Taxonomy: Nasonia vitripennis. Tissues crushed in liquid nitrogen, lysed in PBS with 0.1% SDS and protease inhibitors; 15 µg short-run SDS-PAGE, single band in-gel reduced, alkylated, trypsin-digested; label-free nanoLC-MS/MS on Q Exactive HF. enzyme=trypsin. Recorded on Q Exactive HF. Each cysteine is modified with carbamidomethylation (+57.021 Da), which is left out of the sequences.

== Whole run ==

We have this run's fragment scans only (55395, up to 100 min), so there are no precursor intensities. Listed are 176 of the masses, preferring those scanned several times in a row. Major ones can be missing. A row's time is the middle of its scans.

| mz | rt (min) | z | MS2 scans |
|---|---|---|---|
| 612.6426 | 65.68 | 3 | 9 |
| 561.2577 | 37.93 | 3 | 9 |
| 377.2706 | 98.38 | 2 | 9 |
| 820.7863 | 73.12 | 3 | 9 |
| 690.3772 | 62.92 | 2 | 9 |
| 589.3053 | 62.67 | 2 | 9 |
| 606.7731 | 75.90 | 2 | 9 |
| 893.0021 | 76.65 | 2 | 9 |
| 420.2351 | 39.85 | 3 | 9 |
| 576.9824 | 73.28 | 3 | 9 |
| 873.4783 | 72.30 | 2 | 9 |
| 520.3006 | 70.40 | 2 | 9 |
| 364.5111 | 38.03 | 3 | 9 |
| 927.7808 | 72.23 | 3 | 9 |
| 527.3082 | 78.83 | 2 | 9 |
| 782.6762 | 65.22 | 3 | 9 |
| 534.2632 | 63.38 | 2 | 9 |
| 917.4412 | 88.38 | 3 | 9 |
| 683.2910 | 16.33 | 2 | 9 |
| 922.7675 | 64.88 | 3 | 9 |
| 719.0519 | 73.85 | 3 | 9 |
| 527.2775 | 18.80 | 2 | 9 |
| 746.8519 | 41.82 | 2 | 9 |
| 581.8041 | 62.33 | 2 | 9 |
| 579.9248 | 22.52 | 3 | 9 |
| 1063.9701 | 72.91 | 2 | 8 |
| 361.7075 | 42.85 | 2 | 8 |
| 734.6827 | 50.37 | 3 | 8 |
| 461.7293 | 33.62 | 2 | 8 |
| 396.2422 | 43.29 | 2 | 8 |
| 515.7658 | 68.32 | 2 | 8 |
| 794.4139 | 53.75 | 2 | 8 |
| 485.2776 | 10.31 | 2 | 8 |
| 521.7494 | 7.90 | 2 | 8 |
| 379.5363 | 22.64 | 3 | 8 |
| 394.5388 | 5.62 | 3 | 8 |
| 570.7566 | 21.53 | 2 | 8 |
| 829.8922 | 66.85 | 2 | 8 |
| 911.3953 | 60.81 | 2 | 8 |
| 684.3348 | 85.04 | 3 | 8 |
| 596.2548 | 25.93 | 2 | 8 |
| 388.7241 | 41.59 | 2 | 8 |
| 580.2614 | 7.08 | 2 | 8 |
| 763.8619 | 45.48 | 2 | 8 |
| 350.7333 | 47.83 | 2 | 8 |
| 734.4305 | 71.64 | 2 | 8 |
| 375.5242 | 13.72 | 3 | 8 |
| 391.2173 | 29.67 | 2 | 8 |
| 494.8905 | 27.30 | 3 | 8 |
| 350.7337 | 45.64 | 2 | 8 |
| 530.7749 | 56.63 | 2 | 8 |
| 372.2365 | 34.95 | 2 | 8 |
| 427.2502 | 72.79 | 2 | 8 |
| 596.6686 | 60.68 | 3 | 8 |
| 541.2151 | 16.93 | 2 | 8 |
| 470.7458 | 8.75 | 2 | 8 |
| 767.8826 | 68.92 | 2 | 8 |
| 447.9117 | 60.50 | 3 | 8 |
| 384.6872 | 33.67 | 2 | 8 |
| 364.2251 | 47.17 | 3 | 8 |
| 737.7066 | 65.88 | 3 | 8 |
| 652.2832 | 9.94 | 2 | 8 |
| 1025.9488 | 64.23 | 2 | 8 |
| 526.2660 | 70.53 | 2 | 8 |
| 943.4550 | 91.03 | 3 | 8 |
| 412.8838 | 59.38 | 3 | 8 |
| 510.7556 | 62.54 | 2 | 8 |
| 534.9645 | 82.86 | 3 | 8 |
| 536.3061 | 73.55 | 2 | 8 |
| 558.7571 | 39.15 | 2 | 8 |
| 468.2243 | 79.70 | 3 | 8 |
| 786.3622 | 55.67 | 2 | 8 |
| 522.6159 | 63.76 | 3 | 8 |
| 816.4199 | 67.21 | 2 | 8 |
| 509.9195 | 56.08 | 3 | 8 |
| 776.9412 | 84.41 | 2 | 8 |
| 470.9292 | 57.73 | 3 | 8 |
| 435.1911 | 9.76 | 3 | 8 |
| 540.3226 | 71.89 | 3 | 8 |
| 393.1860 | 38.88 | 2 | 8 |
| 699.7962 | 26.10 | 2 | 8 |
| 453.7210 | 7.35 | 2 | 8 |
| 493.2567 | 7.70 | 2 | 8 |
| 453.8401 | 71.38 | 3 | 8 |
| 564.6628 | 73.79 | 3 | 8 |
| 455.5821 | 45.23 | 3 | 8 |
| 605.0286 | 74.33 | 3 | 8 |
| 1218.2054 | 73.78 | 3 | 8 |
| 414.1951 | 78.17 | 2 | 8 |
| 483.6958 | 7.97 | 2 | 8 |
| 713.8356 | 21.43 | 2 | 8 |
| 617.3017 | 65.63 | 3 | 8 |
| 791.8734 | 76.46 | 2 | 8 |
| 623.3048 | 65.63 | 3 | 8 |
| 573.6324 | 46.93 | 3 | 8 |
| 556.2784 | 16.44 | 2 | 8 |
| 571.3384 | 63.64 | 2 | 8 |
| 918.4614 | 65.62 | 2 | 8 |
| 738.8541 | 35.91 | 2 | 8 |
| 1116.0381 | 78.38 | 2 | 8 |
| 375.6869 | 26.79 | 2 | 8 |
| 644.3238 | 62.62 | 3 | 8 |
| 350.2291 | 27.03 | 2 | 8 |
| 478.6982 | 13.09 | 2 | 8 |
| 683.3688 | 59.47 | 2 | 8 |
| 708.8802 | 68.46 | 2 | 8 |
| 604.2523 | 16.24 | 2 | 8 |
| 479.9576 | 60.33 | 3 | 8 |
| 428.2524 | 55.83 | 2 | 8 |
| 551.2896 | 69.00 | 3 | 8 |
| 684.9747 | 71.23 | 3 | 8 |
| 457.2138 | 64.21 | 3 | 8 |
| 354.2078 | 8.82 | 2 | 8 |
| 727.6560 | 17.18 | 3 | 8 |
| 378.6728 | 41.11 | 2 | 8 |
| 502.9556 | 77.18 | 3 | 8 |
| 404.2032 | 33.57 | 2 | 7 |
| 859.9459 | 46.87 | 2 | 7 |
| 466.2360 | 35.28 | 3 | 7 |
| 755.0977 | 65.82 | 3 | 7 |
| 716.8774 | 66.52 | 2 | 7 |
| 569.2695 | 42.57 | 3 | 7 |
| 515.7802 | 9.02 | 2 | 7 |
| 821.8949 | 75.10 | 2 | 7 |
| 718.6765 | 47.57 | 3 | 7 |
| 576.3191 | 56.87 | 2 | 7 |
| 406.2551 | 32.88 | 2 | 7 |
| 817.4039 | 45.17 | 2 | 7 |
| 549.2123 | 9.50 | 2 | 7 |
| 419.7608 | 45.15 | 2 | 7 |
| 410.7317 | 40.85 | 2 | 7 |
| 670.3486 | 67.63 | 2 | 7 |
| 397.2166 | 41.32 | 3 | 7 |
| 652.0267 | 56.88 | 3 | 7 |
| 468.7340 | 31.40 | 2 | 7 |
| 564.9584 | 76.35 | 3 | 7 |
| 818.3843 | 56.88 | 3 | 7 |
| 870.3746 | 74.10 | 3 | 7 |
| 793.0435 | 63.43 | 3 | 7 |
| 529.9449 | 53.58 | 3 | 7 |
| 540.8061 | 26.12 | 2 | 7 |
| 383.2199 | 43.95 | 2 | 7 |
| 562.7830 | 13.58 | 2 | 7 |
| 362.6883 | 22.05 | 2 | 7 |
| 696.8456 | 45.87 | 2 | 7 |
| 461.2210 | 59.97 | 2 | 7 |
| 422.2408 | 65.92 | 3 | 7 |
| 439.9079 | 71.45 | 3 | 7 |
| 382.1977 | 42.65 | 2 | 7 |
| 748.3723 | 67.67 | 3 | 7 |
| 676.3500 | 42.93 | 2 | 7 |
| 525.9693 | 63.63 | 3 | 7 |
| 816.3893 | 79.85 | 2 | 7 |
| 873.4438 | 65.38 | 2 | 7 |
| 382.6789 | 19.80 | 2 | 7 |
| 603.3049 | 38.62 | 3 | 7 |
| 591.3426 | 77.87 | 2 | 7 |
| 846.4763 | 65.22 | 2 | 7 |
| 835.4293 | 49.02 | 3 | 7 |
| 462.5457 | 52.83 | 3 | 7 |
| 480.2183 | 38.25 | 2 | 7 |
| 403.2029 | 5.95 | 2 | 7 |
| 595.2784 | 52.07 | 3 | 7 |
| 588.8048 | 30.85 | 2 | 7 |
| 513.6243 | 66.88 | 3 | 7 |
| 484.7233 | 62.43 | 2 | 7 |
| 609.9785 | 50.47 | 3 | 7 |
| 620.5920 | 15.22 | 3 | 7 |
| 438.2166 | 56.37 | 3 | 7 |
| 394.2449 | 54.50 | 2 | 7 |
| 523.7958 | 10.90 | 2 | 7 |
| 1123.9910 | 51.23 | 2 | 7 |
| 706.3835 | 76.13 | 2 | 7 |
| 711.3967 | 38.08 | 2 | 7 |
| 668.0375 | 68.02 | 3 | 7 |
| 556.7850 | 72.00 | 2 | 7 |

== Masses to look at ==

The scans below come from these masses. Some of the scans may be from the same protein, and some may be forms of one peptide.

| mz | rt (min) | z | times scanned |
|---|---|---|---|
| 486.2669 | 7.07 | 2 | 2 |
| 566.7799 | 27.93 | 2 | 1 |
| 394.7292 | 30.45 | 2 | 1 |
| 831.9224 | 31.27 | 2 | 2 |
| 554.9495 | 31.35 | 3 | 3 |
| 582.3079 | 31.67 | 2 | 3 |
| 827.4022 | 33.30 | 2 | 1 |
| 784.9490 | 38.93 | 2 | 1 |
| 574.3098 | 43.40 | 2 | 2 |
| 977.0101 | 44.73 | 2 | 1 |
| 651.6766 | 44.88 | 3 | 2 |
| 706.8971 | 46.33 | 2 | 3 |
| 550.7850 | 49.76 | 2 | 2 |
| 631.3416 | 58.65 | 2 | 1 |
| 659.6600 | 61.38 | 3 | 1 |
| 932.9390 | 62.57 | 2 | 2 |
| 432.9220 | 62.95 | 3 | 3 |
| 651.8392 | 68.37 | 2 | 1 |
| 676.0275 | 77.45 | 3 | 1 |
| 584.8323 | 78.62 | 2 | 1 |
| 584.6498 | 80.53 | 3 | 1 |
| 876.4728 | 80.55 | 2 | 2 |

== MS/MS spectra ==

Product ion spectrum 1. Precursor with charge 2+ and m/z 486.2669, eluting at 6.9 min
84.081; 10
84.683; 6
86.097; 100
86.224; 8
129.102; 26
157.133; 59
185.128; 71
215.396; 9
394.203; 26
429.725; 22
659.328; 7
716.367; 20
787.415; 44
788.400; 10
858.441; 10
Fragment assignments:
ion	m/z
y7	716.367
y8^2 +A	394.203
y9 +A	858.441
y9^2	429.725
b2 +IA	185.128
y1-H2O	129.102
a2	157.133
immonium K-NH3	84.081
immonium L/I	86.097
Likeliest peptide: IAAGSGRPDK - 0.90

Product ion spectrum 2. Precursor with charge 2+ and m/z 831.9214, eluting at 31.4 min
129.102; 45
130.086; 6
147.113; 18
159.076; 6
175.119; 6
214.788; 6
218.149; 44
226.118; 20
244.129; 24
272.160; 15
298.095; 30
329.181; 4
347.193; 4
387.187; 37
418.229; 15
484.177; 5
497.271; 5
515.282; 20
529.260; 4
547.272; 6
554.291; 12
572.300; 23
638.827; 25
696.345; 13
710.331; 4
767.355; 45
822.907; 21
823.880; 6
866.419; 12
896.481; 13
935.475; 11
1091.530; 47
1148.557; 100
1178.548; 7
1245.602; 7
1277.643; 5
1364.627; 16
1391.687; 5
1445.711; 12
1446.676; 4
Fragment assignments:
ion	m/z
y1 +K	147.113
y2 +A	218.149
y3 +E	347.193
y4 +A	418.229
y5 +E	547.272
y6 +Y	710.331
y7 +G	767.355
y8 +V	866.419
y10 +PQ	1091.530
y11 +G	1148.557
y12^2 +K	638.827
y13 +D	1391.687
y13^2	696.345
b2 +TG	159.076
b3 +L	272.160
b4 +D	387.187
b5 +K	515.282
b6 +G	572.300
b9 +PQV	896.481
b12 +GYE	1245.602
y1-H2O	129.102
y1-NH3	130.086
y3-H2O	329.181
y5-H2O	529.260
b5-H2O	497.271
b6-H2O	554.291
parent-H2O^2	822.907
PQ internal	226.118
DK internal	244.129
Likeliest peptide: TGLDKGPQVGYEAEAK - 0.99

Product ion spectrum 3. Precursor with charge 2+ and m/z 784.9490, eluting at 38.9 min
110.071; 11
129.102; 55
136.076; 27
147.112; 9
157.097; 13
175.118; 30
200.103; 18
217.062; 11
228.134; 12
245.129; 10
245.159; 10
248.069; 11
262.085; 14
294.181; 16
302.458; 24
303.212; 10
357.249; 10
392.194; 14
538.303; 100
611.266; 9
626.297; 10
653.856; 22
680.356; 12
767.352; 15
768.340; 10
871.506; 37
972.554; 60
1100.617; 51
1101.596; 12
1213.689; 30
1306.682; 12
Fragment assignments:
ion	m/z
y1 +R	175.118
y2 +K	303.212
y8	871.506
y9 +T	972.554
y10 +Q	1100.617
y11 +I	1213.689
b2 +GV	157.097
b3 +A	228.134
a2	129.102
AQ internal	200.103
Likeliest peptide: GVAQIQTGLNNAVKR - 0.99

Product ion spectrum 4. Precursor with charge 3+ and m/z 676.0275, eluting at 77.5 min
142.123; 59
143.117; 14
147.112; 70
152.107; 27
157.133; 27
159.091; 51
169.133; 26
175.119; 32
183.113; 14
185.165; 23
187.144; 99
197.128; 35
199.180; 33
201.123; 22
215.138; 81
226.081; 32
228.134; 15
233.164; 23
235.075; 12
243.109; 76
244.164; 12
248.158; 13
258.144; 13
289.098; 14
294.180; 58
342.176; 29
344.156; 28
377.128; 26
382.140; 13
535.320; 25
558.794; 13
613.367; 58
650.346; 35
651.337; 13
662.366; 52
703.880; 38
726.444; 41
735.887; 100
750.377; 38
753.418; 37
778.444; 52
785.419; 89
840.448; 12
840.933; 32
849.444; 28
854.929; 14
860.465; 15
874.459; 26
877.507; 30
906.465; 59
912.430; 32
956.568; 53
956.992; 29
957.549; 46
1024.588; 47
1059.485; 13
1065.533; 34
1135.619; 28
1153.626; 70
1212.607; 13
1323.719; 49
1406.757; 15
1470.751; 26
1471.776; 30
Fragment assignments:
ion	m/z
y1 +K	147.112
y2 +F	294.180
y4 +QI	535.320
y5 +D	650.346
y6 +K	778.444
y7 +V	877.507
y8 +F	1024.588
y9 +E	1153.626
y11 +GI	1323.719
y11^2	662.366
y12 +M(+15.99)	1470.751
y12^2	735.887
y13^2 +V	785.419
y14^2 +Q	849.444
y15^2 +N	906.465
y16^2 +T	956.992
b2 +LT	215.138
y9-H2O	1135.619
y12-CH4SO	1406.757
y12-CH4SO^2	703.880
y13-CH4SO^2	753.418
y14-H2O^2	840.448
y14-NH3^2	840.933
b2-H2O	197.128
a2	187.144
QV internal	228.134
NQ internal	243.109
NQV internal	342.176
TNQ internal	344.156
Likeliest peptide: LTNQVM(+15.99)GIEFVKDQIFK - 0.99

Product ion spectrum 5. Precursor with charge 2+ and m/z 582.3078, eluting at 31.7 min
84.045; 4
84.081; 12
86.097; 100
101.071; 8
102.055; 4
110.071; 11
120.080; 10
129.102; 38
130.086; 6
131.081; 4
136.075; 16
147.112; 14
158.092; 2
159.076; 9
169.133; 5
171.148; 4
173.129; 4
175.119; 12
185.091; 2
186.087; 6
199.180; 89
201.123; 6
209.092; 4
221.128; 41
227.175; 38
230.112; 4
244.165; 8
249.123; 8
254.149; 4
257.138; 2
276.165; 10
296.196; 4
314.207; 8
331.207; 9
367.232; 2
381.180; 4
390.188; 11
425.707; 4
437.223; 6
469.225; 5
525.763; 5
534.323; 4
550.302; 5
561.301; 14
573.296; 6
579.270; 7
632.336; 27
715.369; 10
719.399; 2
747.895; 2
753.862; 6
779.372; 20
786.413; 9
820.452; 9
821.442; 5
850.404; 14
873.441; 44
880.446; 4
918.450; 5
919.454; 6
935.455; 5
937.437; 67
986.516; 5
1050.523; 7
Fragment assignments:
ion	m/z
y1 +R	175.119
y3 +GV	331.207
y5 +TE	561.301
y6 +A	632.336
y7 +M(+15.99)	779.372
y7^2	390.188
y8 +A	850.404
y8^2	425.707
y9 +S	937.437
y9^2	469.225
y10 +L	1050.523
y10^2	525.763
b2 +IL	227.175
b3 +S	314.207
y1-NH3	158.092
y7-CH4SO	715.369
y7-H2O^2	381.180
y8-CH4SO	786.413
y9-CH4SO	873.441
y9-CH4SO^2	437.223
b3-H2O	296.196
b4-H2O	367.232
a2	199.180
parent-H2O^2	573.296
SA-CO internal	131.081
SA internal	159.076
LS-CO internal	173.129
LS internal	201.123
immonium E-H2O	84.045
immonium L/I	86.097
immonium E	102.055
Likeliest peptide: ILSAM(+15.99)ATEGVR - 0.99

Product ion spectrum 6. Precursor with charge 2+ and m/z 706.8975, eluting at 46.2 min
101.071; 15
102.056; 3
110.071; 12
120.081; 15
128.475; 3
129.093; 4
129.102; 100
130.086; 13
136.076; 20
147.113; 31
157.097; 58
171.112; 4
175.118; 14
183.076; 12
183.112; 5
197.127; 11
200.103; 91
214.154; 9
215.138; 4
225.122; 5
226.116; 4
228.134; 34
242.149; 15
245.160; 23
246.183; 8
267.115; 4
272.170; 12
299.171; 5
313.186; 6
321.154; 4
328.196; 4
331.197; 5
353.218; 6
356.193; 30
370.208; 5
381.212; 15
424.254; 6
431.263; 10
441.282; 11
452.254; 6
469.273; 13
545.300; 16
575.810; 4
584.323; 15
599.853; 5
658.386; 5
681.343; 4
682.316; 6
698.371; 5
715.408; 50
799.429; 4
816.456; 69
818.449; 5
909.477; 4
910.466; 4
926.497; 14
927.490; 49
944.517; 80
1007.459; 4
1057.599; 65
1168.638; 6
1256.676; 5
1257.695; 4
Compared with scan 3, the neutral mass is about 156.10 Da lighter. The peaks in common include that scan's b2 and b3. Moved by the same mass: scan 3's y2 to 147.113 (y1 here), y8 to 715.408 (y7 here), y9 to 816.456 (y8 here), y10 to 944.517 (y9 here), y11 to 1057.599 (y10 here).
Fragment assignments:
ion	m/z
y1 +K	147.113
y2 +V	246.183
y4 +NA	431.263
y5 +N	545.300
y6 +L	658.386
y7 +G	715.408
y8 +T	816.456
y9 +Q	944.517
y10 +I	1057.599
b2 +GV	157.097
b3 +A	228.134
b4 +Q	356.193
b5 +I	469.273
y1-NH3	130.086
y8-NH3	799.429
y9-H2O	926.497
y9-NH3	927.490
y11-NH3	1168.638
y11-H2O^2	584.323
b5-NH3	452.254
a2	129.102
a4	328.196
a5	441.282
VA internal	171.112
AQ internal	200.103
QI-CO internal	214.154
QI internal	242.149
VAQ internal	299.171
AQI internal	313.186
QIQ internal	370.208
immonium Q	101.071
Likeliest peptide: GVAQIQTGLNNAVK - 0.99

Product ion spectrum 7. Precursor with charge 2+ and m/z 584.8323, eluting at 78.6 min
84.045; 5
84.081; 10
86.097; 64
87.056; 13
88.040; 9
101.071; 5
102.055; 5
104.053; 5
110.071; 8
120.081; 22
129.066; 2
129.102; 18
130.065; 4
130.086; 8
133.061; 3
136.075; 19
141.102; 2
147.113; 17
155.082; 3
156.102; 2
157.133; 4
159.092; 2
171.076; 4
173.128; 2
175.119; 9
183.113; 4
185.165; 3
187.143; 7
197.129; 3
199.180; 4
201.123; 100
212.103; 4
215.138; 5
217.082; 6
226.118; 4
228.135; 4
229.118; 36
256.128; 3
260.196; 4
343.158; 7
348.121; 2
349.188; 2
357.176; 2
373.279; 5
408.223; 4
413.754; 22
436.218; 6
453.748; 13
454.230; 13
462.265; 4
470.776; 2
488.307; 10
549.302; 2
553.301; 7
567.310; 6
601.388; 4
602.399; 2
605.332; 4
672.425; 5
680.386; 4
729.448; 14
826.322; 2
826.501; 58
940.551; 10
Fragment assignments:
ion	m/z
y1 +K	147.113
y2 +L	260.196
y3 +I	373.279
y4 +D	488.307
y5 +L	601.388
y6 +A	672.425
y7 +G	729.448
y8 +P	826.501
y8^2	413.754
y9 +N	940.551
y9^2	470.776
b2 +DI	229.118
b3 +N	343.158
y1-H2O	129.102
y1-NH3	130.086
y9-NH3^2	462.265
a1	88.040
a2	201.123
GA-CO internal	101.071
GA internal	129.066
PG internal	155.082
NP internal	212.103
PGA internal	226.118
IN internal	228.135
GALD internal	357.176
PGALD internal	454.230
PGALDI internal	567.310
immonium K-NH3	84.081
immonium L/I	86.097
immonium N	87.056
Likeliest peptide: DINPGALDILK - 0.99

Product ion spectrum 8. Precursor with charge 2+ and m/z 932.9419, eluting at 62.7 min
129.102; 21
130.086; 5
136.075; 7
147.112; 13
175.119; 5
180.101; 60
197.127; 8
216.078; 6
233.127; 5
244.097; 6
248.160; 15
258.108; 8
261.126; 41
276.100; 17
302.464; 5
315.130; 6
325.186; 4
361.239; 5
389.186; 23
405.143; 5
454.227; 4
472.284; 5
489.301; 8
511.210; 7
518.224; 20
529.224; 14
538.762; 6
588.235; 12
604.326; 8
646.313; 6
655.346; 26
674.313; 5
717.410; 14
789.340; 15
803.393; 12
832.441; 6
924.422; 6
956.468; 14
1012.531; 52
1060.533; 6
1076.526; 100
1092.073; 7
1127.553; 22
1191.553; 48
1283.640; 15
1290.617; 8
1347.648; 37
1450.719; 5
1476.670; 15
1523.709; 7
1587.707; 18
Fragment assignments:
ion	m/z
y1 +K	147.112
y2 +T	248.160
y3 +L	361.239
y4 +Q	489.301
y5 +D	604.326
y6 +L	717.410
y7 +D	832.441
y9 +PM(+15.99)	1076.526
y9^2	538.762
y10 +D	1191.553
y11 +V	1290.617
y12 +G	1347.648
y13 +E	1476.670
b2 +LM(+15.99)	261.126
b3 +Q	389.186
b4 +E	518.224
b6 +GV	674.313
b7 +D	789.340
y1-H2O	129.102
y1-NH3	130.086
y9-CH4SO	1012.531
y10-CH4SO	1127.553
y12-CH4SO	1283.640
y14-NH3	1587.707
b2-CH4SO	197.127
b3-CH4SO	325.186
b4-CH4SO	454.227
a2	233.127
parent-NH3^2	924.422
QE internal	258.108
M(+15.99)Q internal	276.100
QEG internal	315.130
M(+15.99)QE internal	405.143
Likeliest peptide: LM(+15.99)QEGVDPM(+15.99)DLDQLTK - 0.99

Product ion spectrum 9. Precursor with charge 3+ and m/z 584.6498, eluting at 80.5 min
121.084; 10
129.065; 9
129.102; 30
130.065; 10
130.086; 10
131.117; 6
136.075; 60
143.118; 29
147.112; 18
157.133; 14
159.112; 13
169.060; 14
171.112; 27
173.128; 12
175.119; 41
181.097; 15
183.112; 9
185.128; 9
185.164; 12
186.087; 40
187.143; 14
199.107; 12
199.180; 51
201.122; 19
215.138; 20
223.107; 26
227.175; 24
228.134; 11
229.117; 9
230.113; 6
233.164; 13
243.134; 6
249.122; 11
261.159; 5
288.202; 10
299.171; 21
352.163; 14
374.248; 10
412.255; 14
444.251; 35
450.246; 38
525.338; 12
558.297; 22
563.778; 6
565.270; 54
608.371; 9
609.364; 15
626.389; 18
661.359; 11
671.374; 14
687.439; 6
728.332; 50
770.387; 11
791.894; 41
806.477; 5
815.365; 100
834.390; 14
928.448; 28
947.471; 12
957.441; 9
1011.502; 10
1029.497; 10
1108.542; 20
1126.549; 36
Fragment assignments:
ion	m/z
y1 +R	175.119
y3 +QF	450.246
y4 +D	565.270
y5 +Y	728.332
y6 +S	815.365
y7 +L	928.448
y8 +T	1029.497
y9 +P	1126.549
y9^2	563.778
b2 +LL	227.175
b4 +AN	412.255
b5 +L	525.338
b6 +T	626.389
y9-H2O	1108.542
b6-H2O	608.371
b6-NH3	609.364
b8-H2O	806.477
a2	199.180
LA-CO internal	157.133
TP-CO internal	171.112
LS-CO internal	173.128
TP-H2O internal	181.097
LS-H2O internal	183.112
LA internal	185.128
AN internal	186.087
LT-CO internal	187.143
TP internal	199.107
LS internal	201.122
LT internal	215.138
NL internal	228.134
LAN internal	299.171
immonium Y	136.075
Likeliest peptide: LLANLTPTLSYDQFR - 0.99

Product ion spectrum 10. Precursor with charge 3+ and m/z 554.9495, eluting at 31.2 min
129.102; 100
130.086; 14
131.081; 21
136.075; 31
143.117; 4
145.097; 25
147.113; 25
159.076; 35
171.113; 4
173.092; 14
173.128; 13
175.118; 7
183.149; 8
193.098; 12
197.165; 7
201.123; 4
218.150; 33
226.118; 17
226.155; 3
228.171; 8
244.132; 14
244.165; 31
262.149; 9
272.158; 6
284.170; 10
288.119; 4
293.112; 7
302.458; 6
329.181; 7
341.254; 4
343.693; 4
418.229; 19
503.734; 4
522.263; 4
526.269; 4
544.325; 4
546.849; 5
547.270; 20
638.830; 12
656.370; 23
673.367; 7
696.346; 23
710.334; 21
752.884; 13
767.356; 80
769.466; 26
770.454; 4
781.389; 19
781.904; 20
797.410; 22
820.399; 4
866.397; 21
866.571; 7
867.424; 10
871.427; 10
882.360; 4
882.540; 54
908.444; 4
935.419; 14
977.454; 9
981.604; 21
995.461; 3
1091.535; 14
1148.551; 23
Same neutral mass as scan 2, in a different charge state and at about the same time. Recurring here: that scan's y4, y5, y6, y7, y10, y11, y12^2 and y13^2.
Fragment assignments:
ion	m/z
y1 +K	147.113
y2 +A	218.150
y4 +AE	418.229
y5 +E	547.270
y6 +Y	710.334
y7 +G	767.356
y10 +PQV	1091.535
y11 +G	1148.551
y12^2 +K	638.830
y13^2 +D	696.346
y14^2 +L	752.884
y15^2 +G	781.389
b2 +TG	159.076
b3 +L	272.158
b8	797.410
y1-H2O	129.102
y1-NH3	130.086
y2-NH3	201.123
y3-H2O	329.181
y9-NH3	977.454
a2	131.081
a3	244.165
GL-CO internal	143.117
GL internal	171.113
PQ internal	226.118
YE internal	293.112
immonium Y	136.075
Likeliest peptide: TGLDKGPQVGYEAEAK - 0.99
Likely co-fragmented peptide: TADM(+15.99)EFLHK, charge 2, m/z 554.26; its peaks: b2 173.092, y2 284.170, b3 288.119, y4 544.325, y5 673.367, y6 820.399

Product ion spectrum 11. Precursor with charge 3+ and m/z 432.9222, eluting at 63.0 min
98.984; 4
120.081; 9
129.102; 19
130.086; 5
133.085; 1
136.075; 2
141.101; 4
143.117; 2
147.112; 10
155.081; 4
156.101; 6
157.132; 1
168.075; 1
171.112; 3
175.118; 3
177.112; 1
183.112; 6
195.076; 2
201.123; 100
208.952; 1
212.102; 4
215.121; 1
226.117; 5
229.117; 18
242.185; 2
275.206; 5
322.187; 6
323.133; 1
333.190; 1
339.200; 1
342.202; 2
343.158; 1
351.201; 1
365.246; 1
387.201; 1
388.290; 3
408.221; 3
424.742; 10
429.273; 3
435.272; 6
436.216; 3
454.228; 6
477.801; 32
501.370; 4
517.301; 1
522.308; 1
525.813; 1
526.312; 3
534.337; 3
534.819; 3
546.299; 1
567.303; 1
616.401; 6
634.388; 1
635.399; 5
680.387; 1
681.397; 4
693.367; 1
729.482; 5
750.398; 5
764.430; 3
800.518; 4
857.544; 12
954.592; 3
Compared with scan 7, this peptide measures about 128.09 Da heavier. Recurring here: that scan's b2, b3 and y1. Shifted by that mass: that scan's y2 to 388.290 (y3 here), y3 to 501.370 (y4 here), y4 to 616.401 (y5 here), y5 to 729.482 (y6 here), y6 to 800.518 (y7 here).
Fragment assignments:
ion	m/z
y1 +K	147.112
y2 +K	275.206
y3 +L	388.290
y4 +I	501.370
y5 +D	616.401
y6 +L	729.482
y6^2	365.246
y7 +A	800.518
y8 +G	857.544
y8^2	429.273
y9 +P	954.592
y9^2	477.801
y10^2 +N	534.819
b2 +DI	229.117
b3 +N	343.158
y1-H2O	129.102
y1-NH3	130.086
y10-H2O^2	525.813
y10-NH3^2	526.312
b11-NH3^2	567.303
a2	201.123
PG internal	155.081
NP internal	212.102
PGA internal	226.117
LK internal	242.185
PGAL internal	339.200
LDI internal	342.202
PGALD internal	454.228
Likeliest peptide: DINPGALDILKK - 0.99

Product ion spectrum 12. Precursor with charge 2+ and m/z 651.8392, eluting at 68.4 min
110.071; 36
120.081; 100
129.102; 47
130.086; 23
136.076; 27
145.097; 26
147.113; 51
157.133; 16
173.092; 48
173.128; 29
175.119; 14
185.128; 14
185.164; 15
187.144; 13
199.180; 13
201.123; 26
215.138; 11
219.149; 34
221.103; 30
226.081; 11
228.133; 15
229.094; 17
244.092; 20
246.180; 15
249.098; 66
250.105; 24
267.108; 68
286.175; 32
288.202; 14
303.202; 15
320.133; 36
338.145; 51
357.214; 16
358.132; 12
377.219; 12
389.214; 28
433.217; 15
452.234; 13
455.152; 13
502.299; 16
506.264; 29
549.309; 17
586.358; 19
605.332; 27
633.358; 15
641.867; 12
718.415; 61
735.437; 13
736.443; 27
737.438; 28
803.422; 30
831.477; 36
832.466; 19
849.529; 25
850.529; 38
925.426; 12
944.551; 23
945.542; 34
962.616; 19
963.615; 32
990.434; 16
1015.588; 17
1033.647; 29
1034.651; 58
Fragment assignments:
ion	m/z
y1 +K	147.113
y2 +V	246.180
y3 +M	377.219
y4 +E	506.264
y5 +V	605.332
y6 +L	718.415
y8 +NI	945.542
b3 +GGN	229.094
b4 +E	358.132
y1-H2O	129.102
y1-NH3	130.086
b5-NH3	455.152
Likeliest peptide: GGNENILVEMVK - 0.99
Likely co-fragmented peptide: TALAIDTIINQK, charge 2, m/z 650.88; its peaks: b2 173.092, b3 286.175, b4 357.214, y3 389.214, y4 502.299

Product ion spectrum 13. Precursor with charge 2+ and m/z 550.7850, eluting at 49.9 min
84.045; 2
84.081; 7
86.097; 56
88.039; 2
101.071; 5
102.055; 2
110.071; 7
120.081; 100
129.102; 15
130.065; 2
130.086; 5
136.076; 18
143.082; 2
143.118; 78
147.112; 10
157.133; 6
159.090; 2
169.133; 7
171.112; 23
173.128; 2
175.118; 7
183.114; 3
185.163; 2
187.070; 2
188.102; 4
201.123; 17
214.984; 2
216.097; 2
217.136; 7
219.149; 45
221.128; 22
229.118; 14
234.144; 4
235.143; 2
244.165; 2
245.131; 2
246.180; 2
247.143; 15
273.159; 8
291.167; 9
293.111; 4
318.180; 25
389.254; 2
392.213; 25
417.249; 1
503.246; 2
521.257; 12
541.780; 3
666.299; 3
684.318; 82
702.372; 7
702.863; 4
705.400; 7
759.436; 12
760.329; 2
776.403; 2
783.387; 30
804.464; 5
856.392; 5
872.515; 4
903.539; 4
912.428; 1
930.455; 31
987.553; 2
Fragment assignments:
ion	m/z
y1 +K	147.112
y2 +S	234.144
y3 +G	291.167
y4 +T	392.213
y5 +E	521.257
y6 +Y	684.318
y7 +V	783.387
y8 +F	930.455
b2 +GI	171.112
b3 +F	318.180
b4 +V	417.249
y1-H2O	129.102
y1-NH3	130.086
y3-H2O	273.159
y5-H2O	503.246
a2	143.118
a4	389.254
parent-H2O^2	541.780
FV-CO internal	219.149
FV internal	247.143
YE internal	293.111
immonium E-H2O	84.045
immonium K-NH3	84.081
immonium L/I	86.097
immonium E	102.055
immonium F	120.081
immonium Y	136.076
Likeliest peptide: GIFVYETGSK - 0.99

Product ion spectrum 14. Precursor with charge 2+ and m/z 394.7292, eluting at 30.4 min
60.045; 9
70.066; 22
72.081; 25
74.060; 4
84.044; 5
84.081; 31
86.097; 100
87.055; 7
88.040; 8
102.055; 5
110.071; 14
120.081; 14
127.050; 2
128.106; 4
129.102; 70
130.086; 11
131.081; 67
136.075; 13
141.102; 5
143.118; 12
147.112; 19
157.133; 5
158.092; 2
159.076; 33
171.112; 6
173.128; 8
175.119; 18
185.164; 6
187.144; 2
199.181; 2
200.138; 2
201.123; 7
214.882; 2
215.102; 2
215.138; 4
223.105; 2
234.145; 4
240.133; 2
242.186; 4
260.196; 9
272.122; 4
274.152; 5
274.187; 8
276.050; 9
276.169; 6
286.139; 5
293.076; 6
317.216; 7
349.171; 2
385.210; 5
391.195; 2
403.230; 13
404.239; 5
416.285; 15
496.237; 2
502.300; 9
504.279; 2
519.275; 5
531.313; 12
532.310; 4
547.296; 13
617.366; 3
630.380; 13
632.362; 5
Fragment assignments:
ion	m/z
y1 +K	147.112
y2 +L	260.196
y3 +G	317.216
y4 +V	416.285
y5 +D	531.313
y6 +V	630.380
b2 +SA	159.076
y1-H2O	129.102
y1-NH3	130.086
y2-H2O	242.186
b3-H2O	240.133
a1	60.045
a2	131.081
AV-CO internal	143.118
AV internal	171.112
VD internal	215.102
DVG internal	272.122
AVD internal	286.139
immonium V	72.081
immonium K-NH3	84.081
immonium L/I	86.097
immonium D	88.040
Likeliest peptide: SAVDVGLK - 0.99

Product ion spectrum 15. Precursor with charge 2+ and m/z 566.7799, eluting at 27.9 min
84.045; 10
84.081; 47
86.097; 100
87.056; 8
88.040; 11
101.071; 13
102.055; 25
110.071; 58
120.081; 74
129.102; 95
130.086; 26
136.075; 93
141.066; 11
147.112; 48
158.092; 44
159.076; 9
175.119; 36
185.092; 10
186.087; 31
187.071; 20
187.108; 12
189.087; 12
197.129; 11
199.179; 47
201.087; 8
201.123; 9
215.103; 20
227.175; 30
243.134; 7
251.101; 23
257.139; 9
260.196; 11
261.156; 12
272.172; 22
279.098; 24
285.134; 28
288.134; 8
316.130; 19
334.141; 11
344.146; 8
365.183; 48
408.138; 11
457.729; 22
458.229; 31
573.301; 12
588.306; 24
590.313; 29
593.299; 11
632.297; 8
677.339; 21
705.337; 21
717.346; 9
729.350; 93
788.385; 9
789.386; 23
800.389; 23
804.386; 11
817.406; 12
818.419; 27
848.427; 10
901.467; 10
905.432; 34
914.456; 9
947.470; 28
Fragment assignments:
ion	m/z
y1 +K	147.112
y2 +L	260.196
y5 +SQD	590.313
y6 +D	705.337
y7 +I	818.419
y8 +E	947.470
b2 +NA	186.087
y1-H2O	129.102
y1-NH3	130.086
a1	87.056
a2	158.092
immonium E-H2O	84.045
immonium K-NH3	84.081
immonium L/I	86.097
immonium D	88.040
immonium Q	101.071
immonium E	102.055
Likeliest peptide: NAEIDSQDLK - 0.99
Likely co-fragmented peptide: LLTSEGEVQR, charge 2, m/z 566.30; its peaks: y1 175.119, b2 227.175, y5 588.306, y6 717.346, y7 804.386, y8 905.432

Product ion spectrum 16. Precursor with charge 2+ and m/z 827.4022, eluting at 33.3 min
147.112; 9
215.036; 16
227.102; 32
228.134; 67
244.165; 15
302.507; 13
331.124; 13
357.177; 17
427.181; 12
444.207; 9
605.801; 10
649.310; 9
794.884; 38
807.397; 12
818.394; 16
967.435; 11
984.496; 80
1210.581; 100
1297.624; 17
Fragment assignments:
ion	m/z
y1 +K	147.112
y2 +P	244.165
y9	984.496
y11^2 +PE	605.801
y12 +S	1297.624
y12^2	649.310
b2 +LN	228.134
b3 +E	357.177
b4 +S	444.207
b4-NH3	427.181
parent-H2O^2	818.394
PE internal	227.102
NES internal	331.124
Likeliest peptide: LNESPEPSQEVEAPK - 0.99

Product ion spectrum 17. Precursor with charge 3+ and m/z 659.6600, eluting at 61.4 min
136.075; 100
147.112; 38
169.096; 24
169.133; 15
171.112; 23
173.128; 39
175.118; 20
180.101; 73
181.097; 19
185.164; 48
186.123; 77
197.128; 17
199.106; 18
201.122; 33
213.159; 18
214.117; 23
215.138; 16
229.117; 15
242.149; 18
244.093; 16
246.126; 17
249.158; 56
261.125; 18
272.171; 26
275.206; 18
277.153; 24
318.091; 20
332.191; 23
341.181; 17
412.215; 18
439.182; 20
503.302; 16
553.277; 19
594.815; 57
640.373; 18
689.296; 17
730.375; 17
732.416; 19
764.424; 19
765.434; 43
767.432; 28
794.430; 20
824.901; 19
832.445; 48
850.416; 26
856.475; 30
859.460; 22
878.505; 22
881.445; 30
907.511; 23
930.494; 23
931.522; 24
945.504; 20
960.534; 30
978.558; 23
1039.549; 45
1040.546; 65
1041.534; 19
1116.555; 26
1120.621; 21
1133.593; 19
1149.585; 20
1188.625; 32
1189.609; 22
Against scan 8, the neutral mass is about 112.09 Da heavier. Recurring here: that scan's b2 and y1. Moved by the same mass, divided by the ion's charge: scan 8's y9 to 1188.625 (y10 here), y9^2 to 594.815 (y10^2 here).
Fragment assignments:
ion	m/z
y1 +K	147.112
y2 +K	275.206
y6	732.416
y8 +DL	960.534
y10 +PM	1188.625
y10^2	594.815
y13^2 +GVD	730.375
b2 +LM(+15.99)	261.125
y15-NH3^2	850.416
b2-CH4SO	197.128
Likeliest peptide: LM(+15.99)QEGVDPMDLDQLTKK - 0.90

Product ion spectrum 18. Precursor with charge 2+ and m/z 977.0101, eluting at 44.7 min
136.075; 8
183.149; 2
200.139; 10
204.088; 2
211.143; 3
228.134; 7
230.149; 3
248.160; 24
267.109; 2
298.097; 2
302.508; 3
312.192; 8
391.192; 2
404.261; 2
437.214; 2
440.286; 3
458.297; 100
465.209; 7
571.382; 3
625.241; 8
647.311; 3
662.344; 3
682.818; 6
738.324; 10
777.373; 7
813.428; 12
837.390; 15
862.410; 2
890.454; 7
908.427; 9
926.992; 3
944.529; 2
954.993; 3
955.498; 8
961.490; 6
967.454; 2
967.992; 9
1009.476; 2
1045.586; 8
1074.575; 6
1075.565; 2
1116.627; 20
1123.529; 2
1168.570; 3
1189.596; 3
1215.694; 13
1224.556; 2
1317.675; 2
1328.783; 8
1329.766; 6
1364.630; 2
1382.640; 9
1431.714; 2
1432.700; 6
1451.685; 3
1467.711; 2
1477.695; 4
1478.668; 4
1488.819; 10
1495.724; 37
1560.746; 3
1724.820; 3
Fragment assignments:
ion	m/z
y2 +TK	248.160
y4 +PI	458.297
y5 +I	571.382
y9	944.529
y10 +T	1045.586
y11 +A	1116.627
y12 +V	1215.694
y13 +I	1328.783
y14 +C	1488.819
y15^2 +H	813.428
b4	465.209
b5 +C	625.241
b6 +I	738.324
b7 +V	837.390
b8 +A	908.427
b9 +T	1009.476
b10 +N	1123.529
b11 +T	1224.556
b13 +SA	1382.640
b14 +I	1495.724
y2-H2O	230.149
y4-H2O	440.286
b13-H2O	1364.630
b13-H2O^2	682.818
b14-H2O	1477.695
a4	437.214
parent-H2O^2	967.992
IP-CO internal	183.149
IP internal	211.143
EH internal	267.109
HC internal	298.097
PIT internal	312.192
Likeliest peptide: TPEHCIVATNTSAIPITK - 0.99

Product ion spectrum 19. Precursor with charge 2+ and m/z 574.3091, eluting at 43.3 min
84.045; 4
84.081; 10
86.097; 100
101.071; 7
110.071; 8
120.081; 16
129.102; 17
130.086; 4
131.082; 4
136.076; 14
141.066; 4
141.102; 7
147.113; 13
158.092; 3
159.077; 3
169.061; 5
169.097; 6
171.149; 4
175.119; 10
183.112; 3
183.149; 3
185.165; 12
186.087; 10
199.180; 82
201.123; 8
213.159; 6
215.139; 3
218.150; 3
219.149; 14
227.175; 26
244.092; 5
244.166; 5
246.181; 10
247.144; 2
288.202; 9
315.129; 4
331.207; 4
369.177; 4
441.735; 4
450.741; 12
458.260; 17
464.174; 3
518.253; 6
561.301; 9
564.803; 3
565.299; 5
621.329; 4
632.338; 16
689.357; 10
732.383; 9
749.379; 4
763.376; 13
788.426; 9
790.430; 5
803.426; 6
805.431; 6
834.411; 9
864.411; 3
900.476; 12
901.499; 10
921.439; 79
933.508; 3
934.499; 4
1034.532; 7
Against scan 5, the neutral mass is about 16.00 Da lighter. The peaks in common include that scan's b2, y1, y3, y5 and y6. Moved by the same mass: that scan's y7 to 763.376, y8 to 834.411, y9 to 921.439, y10 to 1034.532.
Fragment assignments:
ion	m/z
y1 +R	175.119
y3 +GV	331.207
y5 +TE	561.301
y6 +A	632.338
y7 +M	763.376
y8 +A	834.411
y9 +S	921.439
y10 +L	1034.532
b2 +IL	227.175
y1-NH3	158.092
a2	199.180
parent-H2O^2	565.299
SA-CO internal	131.082
SA-H2O internal	141.066
SA internal	159.077
LS-H2O internal	183.112
LS internal	201.123
immonium E-H2O	84.045
immonium L/I	86.097
Likeliest peptide: ILSAMATEGVR - 0.99

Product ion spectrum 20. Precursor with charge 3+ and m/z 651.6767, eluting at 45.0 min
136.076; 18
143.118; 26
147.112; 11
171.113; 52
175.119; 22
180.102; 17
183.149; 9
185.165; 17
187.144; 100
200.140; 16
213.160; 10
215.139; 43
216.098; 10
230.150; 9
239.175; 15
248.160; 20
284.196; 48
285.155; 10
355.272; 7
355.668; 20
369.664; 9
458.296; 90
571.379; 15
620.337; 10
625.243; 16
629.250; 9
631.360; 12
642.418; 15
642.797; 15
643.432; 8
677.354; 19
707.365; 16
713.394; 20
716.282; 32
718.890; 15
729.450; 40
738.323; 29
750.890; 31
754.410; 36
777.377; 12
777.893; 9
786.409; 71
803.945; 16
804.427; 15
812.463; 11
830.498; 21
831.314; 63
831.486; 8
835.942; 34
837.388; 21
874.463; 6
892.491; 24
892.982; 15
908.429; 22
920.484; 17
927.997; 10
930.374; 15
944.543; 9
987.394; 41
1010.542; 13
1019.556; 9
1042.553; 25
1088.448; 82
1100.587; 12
Same neutral mass as scan 18, in a different charge state and at about the same time. The peaks in common include that scan's b5, b6, b7, b8, y2, y4, y5 and y9.
Fragment assignments:
ion	m/z
y1 +K	147.112
y2 +T	248.160
y4 +PI	458.296
y5 +I	571.379
y6 +A	642.418
y7 +S	729.450
y8 +T	830.498
y9 +N	944.543
b5	625.243
b6 +I	738.323
b6^2	369.664
b7 +V	837.388
b8 +A	908.429
y2-H2O	230.150
y15-H2O^2	804.427
a2	171.113
IVA internal	284.196
Likeliest peptide: TPEHCIVATNTSAIPITK - 0.99
Likely co-fragmented peptide: GNIVNVSSVTGTR, charge 2, m/z 652.35; its peaks: y1 175.119, b3 285.155, y6 620.337, y7 707.365, y9 920.484

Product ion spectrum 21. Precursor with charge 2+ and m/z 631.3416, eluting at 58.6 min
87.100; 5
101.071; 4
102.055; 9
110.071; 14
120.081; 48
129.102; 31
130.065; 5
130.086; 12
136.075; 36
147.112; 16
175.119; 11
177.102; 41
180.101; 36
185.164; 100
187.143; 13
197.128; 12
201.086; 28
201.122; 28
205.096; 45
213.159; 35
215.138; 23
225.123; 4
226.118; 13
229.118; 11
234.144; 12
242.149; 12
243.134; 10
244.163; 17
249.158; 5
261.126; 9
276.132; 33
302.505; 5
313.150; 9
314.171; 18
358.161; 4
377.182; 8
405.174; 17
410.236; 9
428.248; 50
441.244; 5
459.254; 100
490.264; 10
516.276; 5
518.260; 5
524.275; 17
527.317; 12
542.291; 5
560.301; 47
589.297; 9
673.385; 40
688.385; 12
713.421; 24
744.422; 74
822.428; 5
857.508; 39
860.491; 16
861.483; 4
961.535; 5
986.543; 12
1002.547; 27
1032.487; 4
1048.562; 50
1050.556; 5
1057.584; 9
Fragment assignments:
ion	m/z
y1 +K	147.112
y2 +S	234.144
y4 +PQ	459.254
y5 +T	560.301
y6 +I	673.385
y7 +A	744.422
y8 +L	857.508
y9 +E	986.543
y10 +A	1057.584
b2 +GF	205.096
b3 +A	276.132
b4 +E	405.174
b5 +L	518.260
b6 +A	589.297
y1-H2O	129.102
y1-NH3	130.086
y4-H2O	441.244
y5-H2O	542.291
a2	177.102
a4	377.182
a5	490.264
IT-CO internal	187.143
IT-H2O internal	197.128
AE internal	201.086
IT internal	215.138
EL-H2O internal	225.123
PQ internal	226.118
EL internal	243.134
PQS internal	313.150
AEL internal	314.171
immonium Q	101.071
immonium E	102.055
immonium F	120.081
Likeliest peptide: GFAELAITPQSK - 0.99
Likely co-fragmented peptide: IVSTFSVVPSPK, charge 2, m/z 630.86; its peaks: b2 213.159, y2 244.163, y4 428.248, y5 527.317, y7 713.421, y9 961.535, y10 1048.562

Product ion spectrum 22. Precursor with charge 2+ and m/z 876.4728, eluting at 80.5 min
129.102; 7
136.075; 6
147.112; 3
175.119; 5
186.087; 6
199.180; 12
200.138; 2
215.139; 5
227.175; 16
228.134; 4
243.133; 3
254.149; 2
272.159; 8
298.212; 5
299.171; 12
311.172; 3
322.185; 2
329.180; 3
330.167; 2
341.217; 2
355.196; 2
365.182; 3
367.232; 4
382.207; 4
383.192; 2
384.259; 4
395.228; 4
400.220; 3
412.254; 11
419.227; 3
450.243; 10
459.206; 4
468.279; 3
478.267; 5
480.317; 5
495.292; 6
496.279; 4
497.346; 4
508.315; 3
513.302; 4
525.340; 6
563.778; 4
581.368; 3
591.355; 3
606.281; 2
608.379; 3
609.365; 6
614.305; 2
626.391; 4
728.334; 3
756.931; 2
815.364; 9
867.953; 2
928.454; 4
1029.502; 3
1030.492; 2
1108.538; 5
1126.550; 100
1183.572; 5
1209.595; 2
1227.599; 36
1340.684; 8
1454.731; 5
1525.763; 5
Same neutral mass as scan 9, in a different charge state and at about the same time. Shared peaks include that scan's y1, y3, y5, y6, y7, y8, y9 and y9^2.
Fragment assignments:
ion	m/z
y1 +R	175.119
y2 +F	322.185
y3 +Q	450.243
y5 +YD	728.334
y6 +S	815.364
y7 +L	928.454
y8 +T	1029.502
y9 +P	1126.550
y9^2	563.778
y10 +T	1227.599
y10^2	614.305
y11 +L	1340.684
y12 +N	1454.731
y13 +A	1525.763
b2 +LL	227.175
b3 +A	298.212
b4 +N	412.254
b5 +L	525.340
b6 +T	626.391
y9-H2O	1108.538
y10-H2O	1209.595
b4-NH3	395.228
b5-NH3	508.315
b6-H2O	608.379
b6-NH3	609.365
a2	199.180
a4	384.259
a5	497.346
parent-NH3^2	867.953
AN internal	186.087
NL-CO internal	200.138
LT internal	215.139
NL internal	228.134
LAN internal	299.171
NLT-H2O internal	311.172
NLT internal	329.180
ANLT internal	400.220
immonium Y	136.075
Likeliest peptide: LLANLTPTLSYDQFR - 0.99

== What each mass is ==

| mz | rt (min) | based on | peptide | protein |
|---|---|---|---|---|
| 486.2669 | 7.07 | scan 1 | IAAGSGRPDK | Trifunctional enzyme subunit alpha, mitochondrial (A0A7M7GF85) |
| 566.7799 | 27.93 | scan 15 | NAEIDSQDLK | Uncharacterized protein (A0A7M7GDX1) |
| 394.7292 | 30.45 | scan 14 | SAVDVGLK | Trifunctional enzyme subunit alpha, mitochondrial (A0A7M7GF85) |
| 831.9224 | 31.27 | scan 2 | TGLDKGPQVGYEAEAK | Trifunctional enzyme subunit alpha, mitochondrial (A0A7M7GF85) |
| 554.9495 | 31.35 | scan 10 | TGLDKGPQVGYEAEAK | Trifunctional enzyme subunit alpha, mitochondrial (A0A7M7GF85) |
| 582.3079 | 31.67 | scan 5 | ILSAM(+15.99)ATEGVR | Trifunctional enzyme subunit alpha, mitochondrial (A0A7M7GF85) |
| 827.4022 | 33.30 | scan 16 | LNESPEPSQEVEAPK | Uncharacterized protein (A0A7M7GDX1) |
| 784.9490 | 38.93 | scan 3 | GVAQIQTGLNNAVKR | Trifunctional enzyme subunit alpha, mitochondrial (A0A7M7GF85) |
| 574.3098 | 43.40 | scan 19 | ILSAMATEGVR | Trifunctional enzyme subunit alpha, mitochondrial (A0A7M7GF85) |
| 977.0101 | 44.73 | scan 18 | TPEHCIVATNTSAIPITK | Trifunctional enzyme subunit alpha, mitochondrial (A0A7M7GF85) |
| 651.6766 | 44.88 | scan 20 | TPEHCIVATNTSAIPITK | Trifunctional enzyme subunit alpha, mitochondrial (A0A7M7GF85) |
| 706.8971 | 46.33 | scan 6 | GVAQIQTGLNNAVK | Trifunctional enzyme subunit alpha, mitochondrial (A0A7M7GF85) |
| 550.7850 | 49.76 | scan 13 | GIFVYETGSK | Trifunctional enzyme subunit alpha, mitochondrial (A0A7M7GF85) |
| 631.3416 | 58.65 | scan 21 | GFAELAITPQSK | Trifunctional enzyme subunit alpha, mitochondrial (A0A7M7GF85) |
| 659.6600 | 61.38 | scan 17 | LM(+15.99)QEGVDPMDLDQLTKK | Trifunctional enzyme subunit alpha, mitochondrial (A0A7M7GF85) |
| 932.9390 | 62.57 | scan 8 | LM(+15.99)QEGVDPM(+15.99)DLDQLTK | Trifunctional enzyme subunit alpha, mitochondrial (A0A7M7GF85) |
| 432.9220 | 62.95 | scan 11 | DINPGALDILKK | Trifunctional enzyme subunit alpha, mitochondrial (A0A7M7GF85) |
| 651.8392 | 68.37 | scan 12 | GGNENILVEMVK | Trifunctional enzyme subunit alpha, mitochondrial (A0A7M7GF85) |
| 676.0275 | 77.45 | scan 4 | LTNQVM(+15.99)GIEFVKDQIFK | Trifunctional enzyme subunit alpha, mitochondrial (A0A7M7GF85) |
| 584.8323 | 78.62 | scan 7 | DINPGALDILK | Trifunctional enzyme subunit alpha, mitochondrial (A0A7M7GF85) |
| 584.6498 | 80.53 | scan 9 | LLANLTPTLSYDQFR | Trifunctional enzyme subunit alpha, mitochondrial (A0A7M7GF85) |
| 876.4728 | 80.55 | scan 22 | LLANLTPTLSYDQFR | Trifunctional enzyme subunit alpha, mitochondrial (A0A7M7GF85) |

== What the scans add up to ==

- Scans 1, 2, 3, 4, 5, 6, 7, 8, 9, 10, 11, 12, 13, 14, 17, 18, 19, 20, 21 and 22: 16 peptides of Trifunctional enzyme subunit alpha, mitochondrial (A0A7M7GF85). These scans cover residues 270-286, 312-339, 402-416, 427-441, 468-495, 526-533, 552-579, 615-626, 637-646 and 649-660 of its 765 residues.
- Scans 15 and 16: 2 peptides of Uncharacterized protein (100677823, A0A7M7GDX1). These scans cover residues 127-136 and 425-439 of its 647 residues.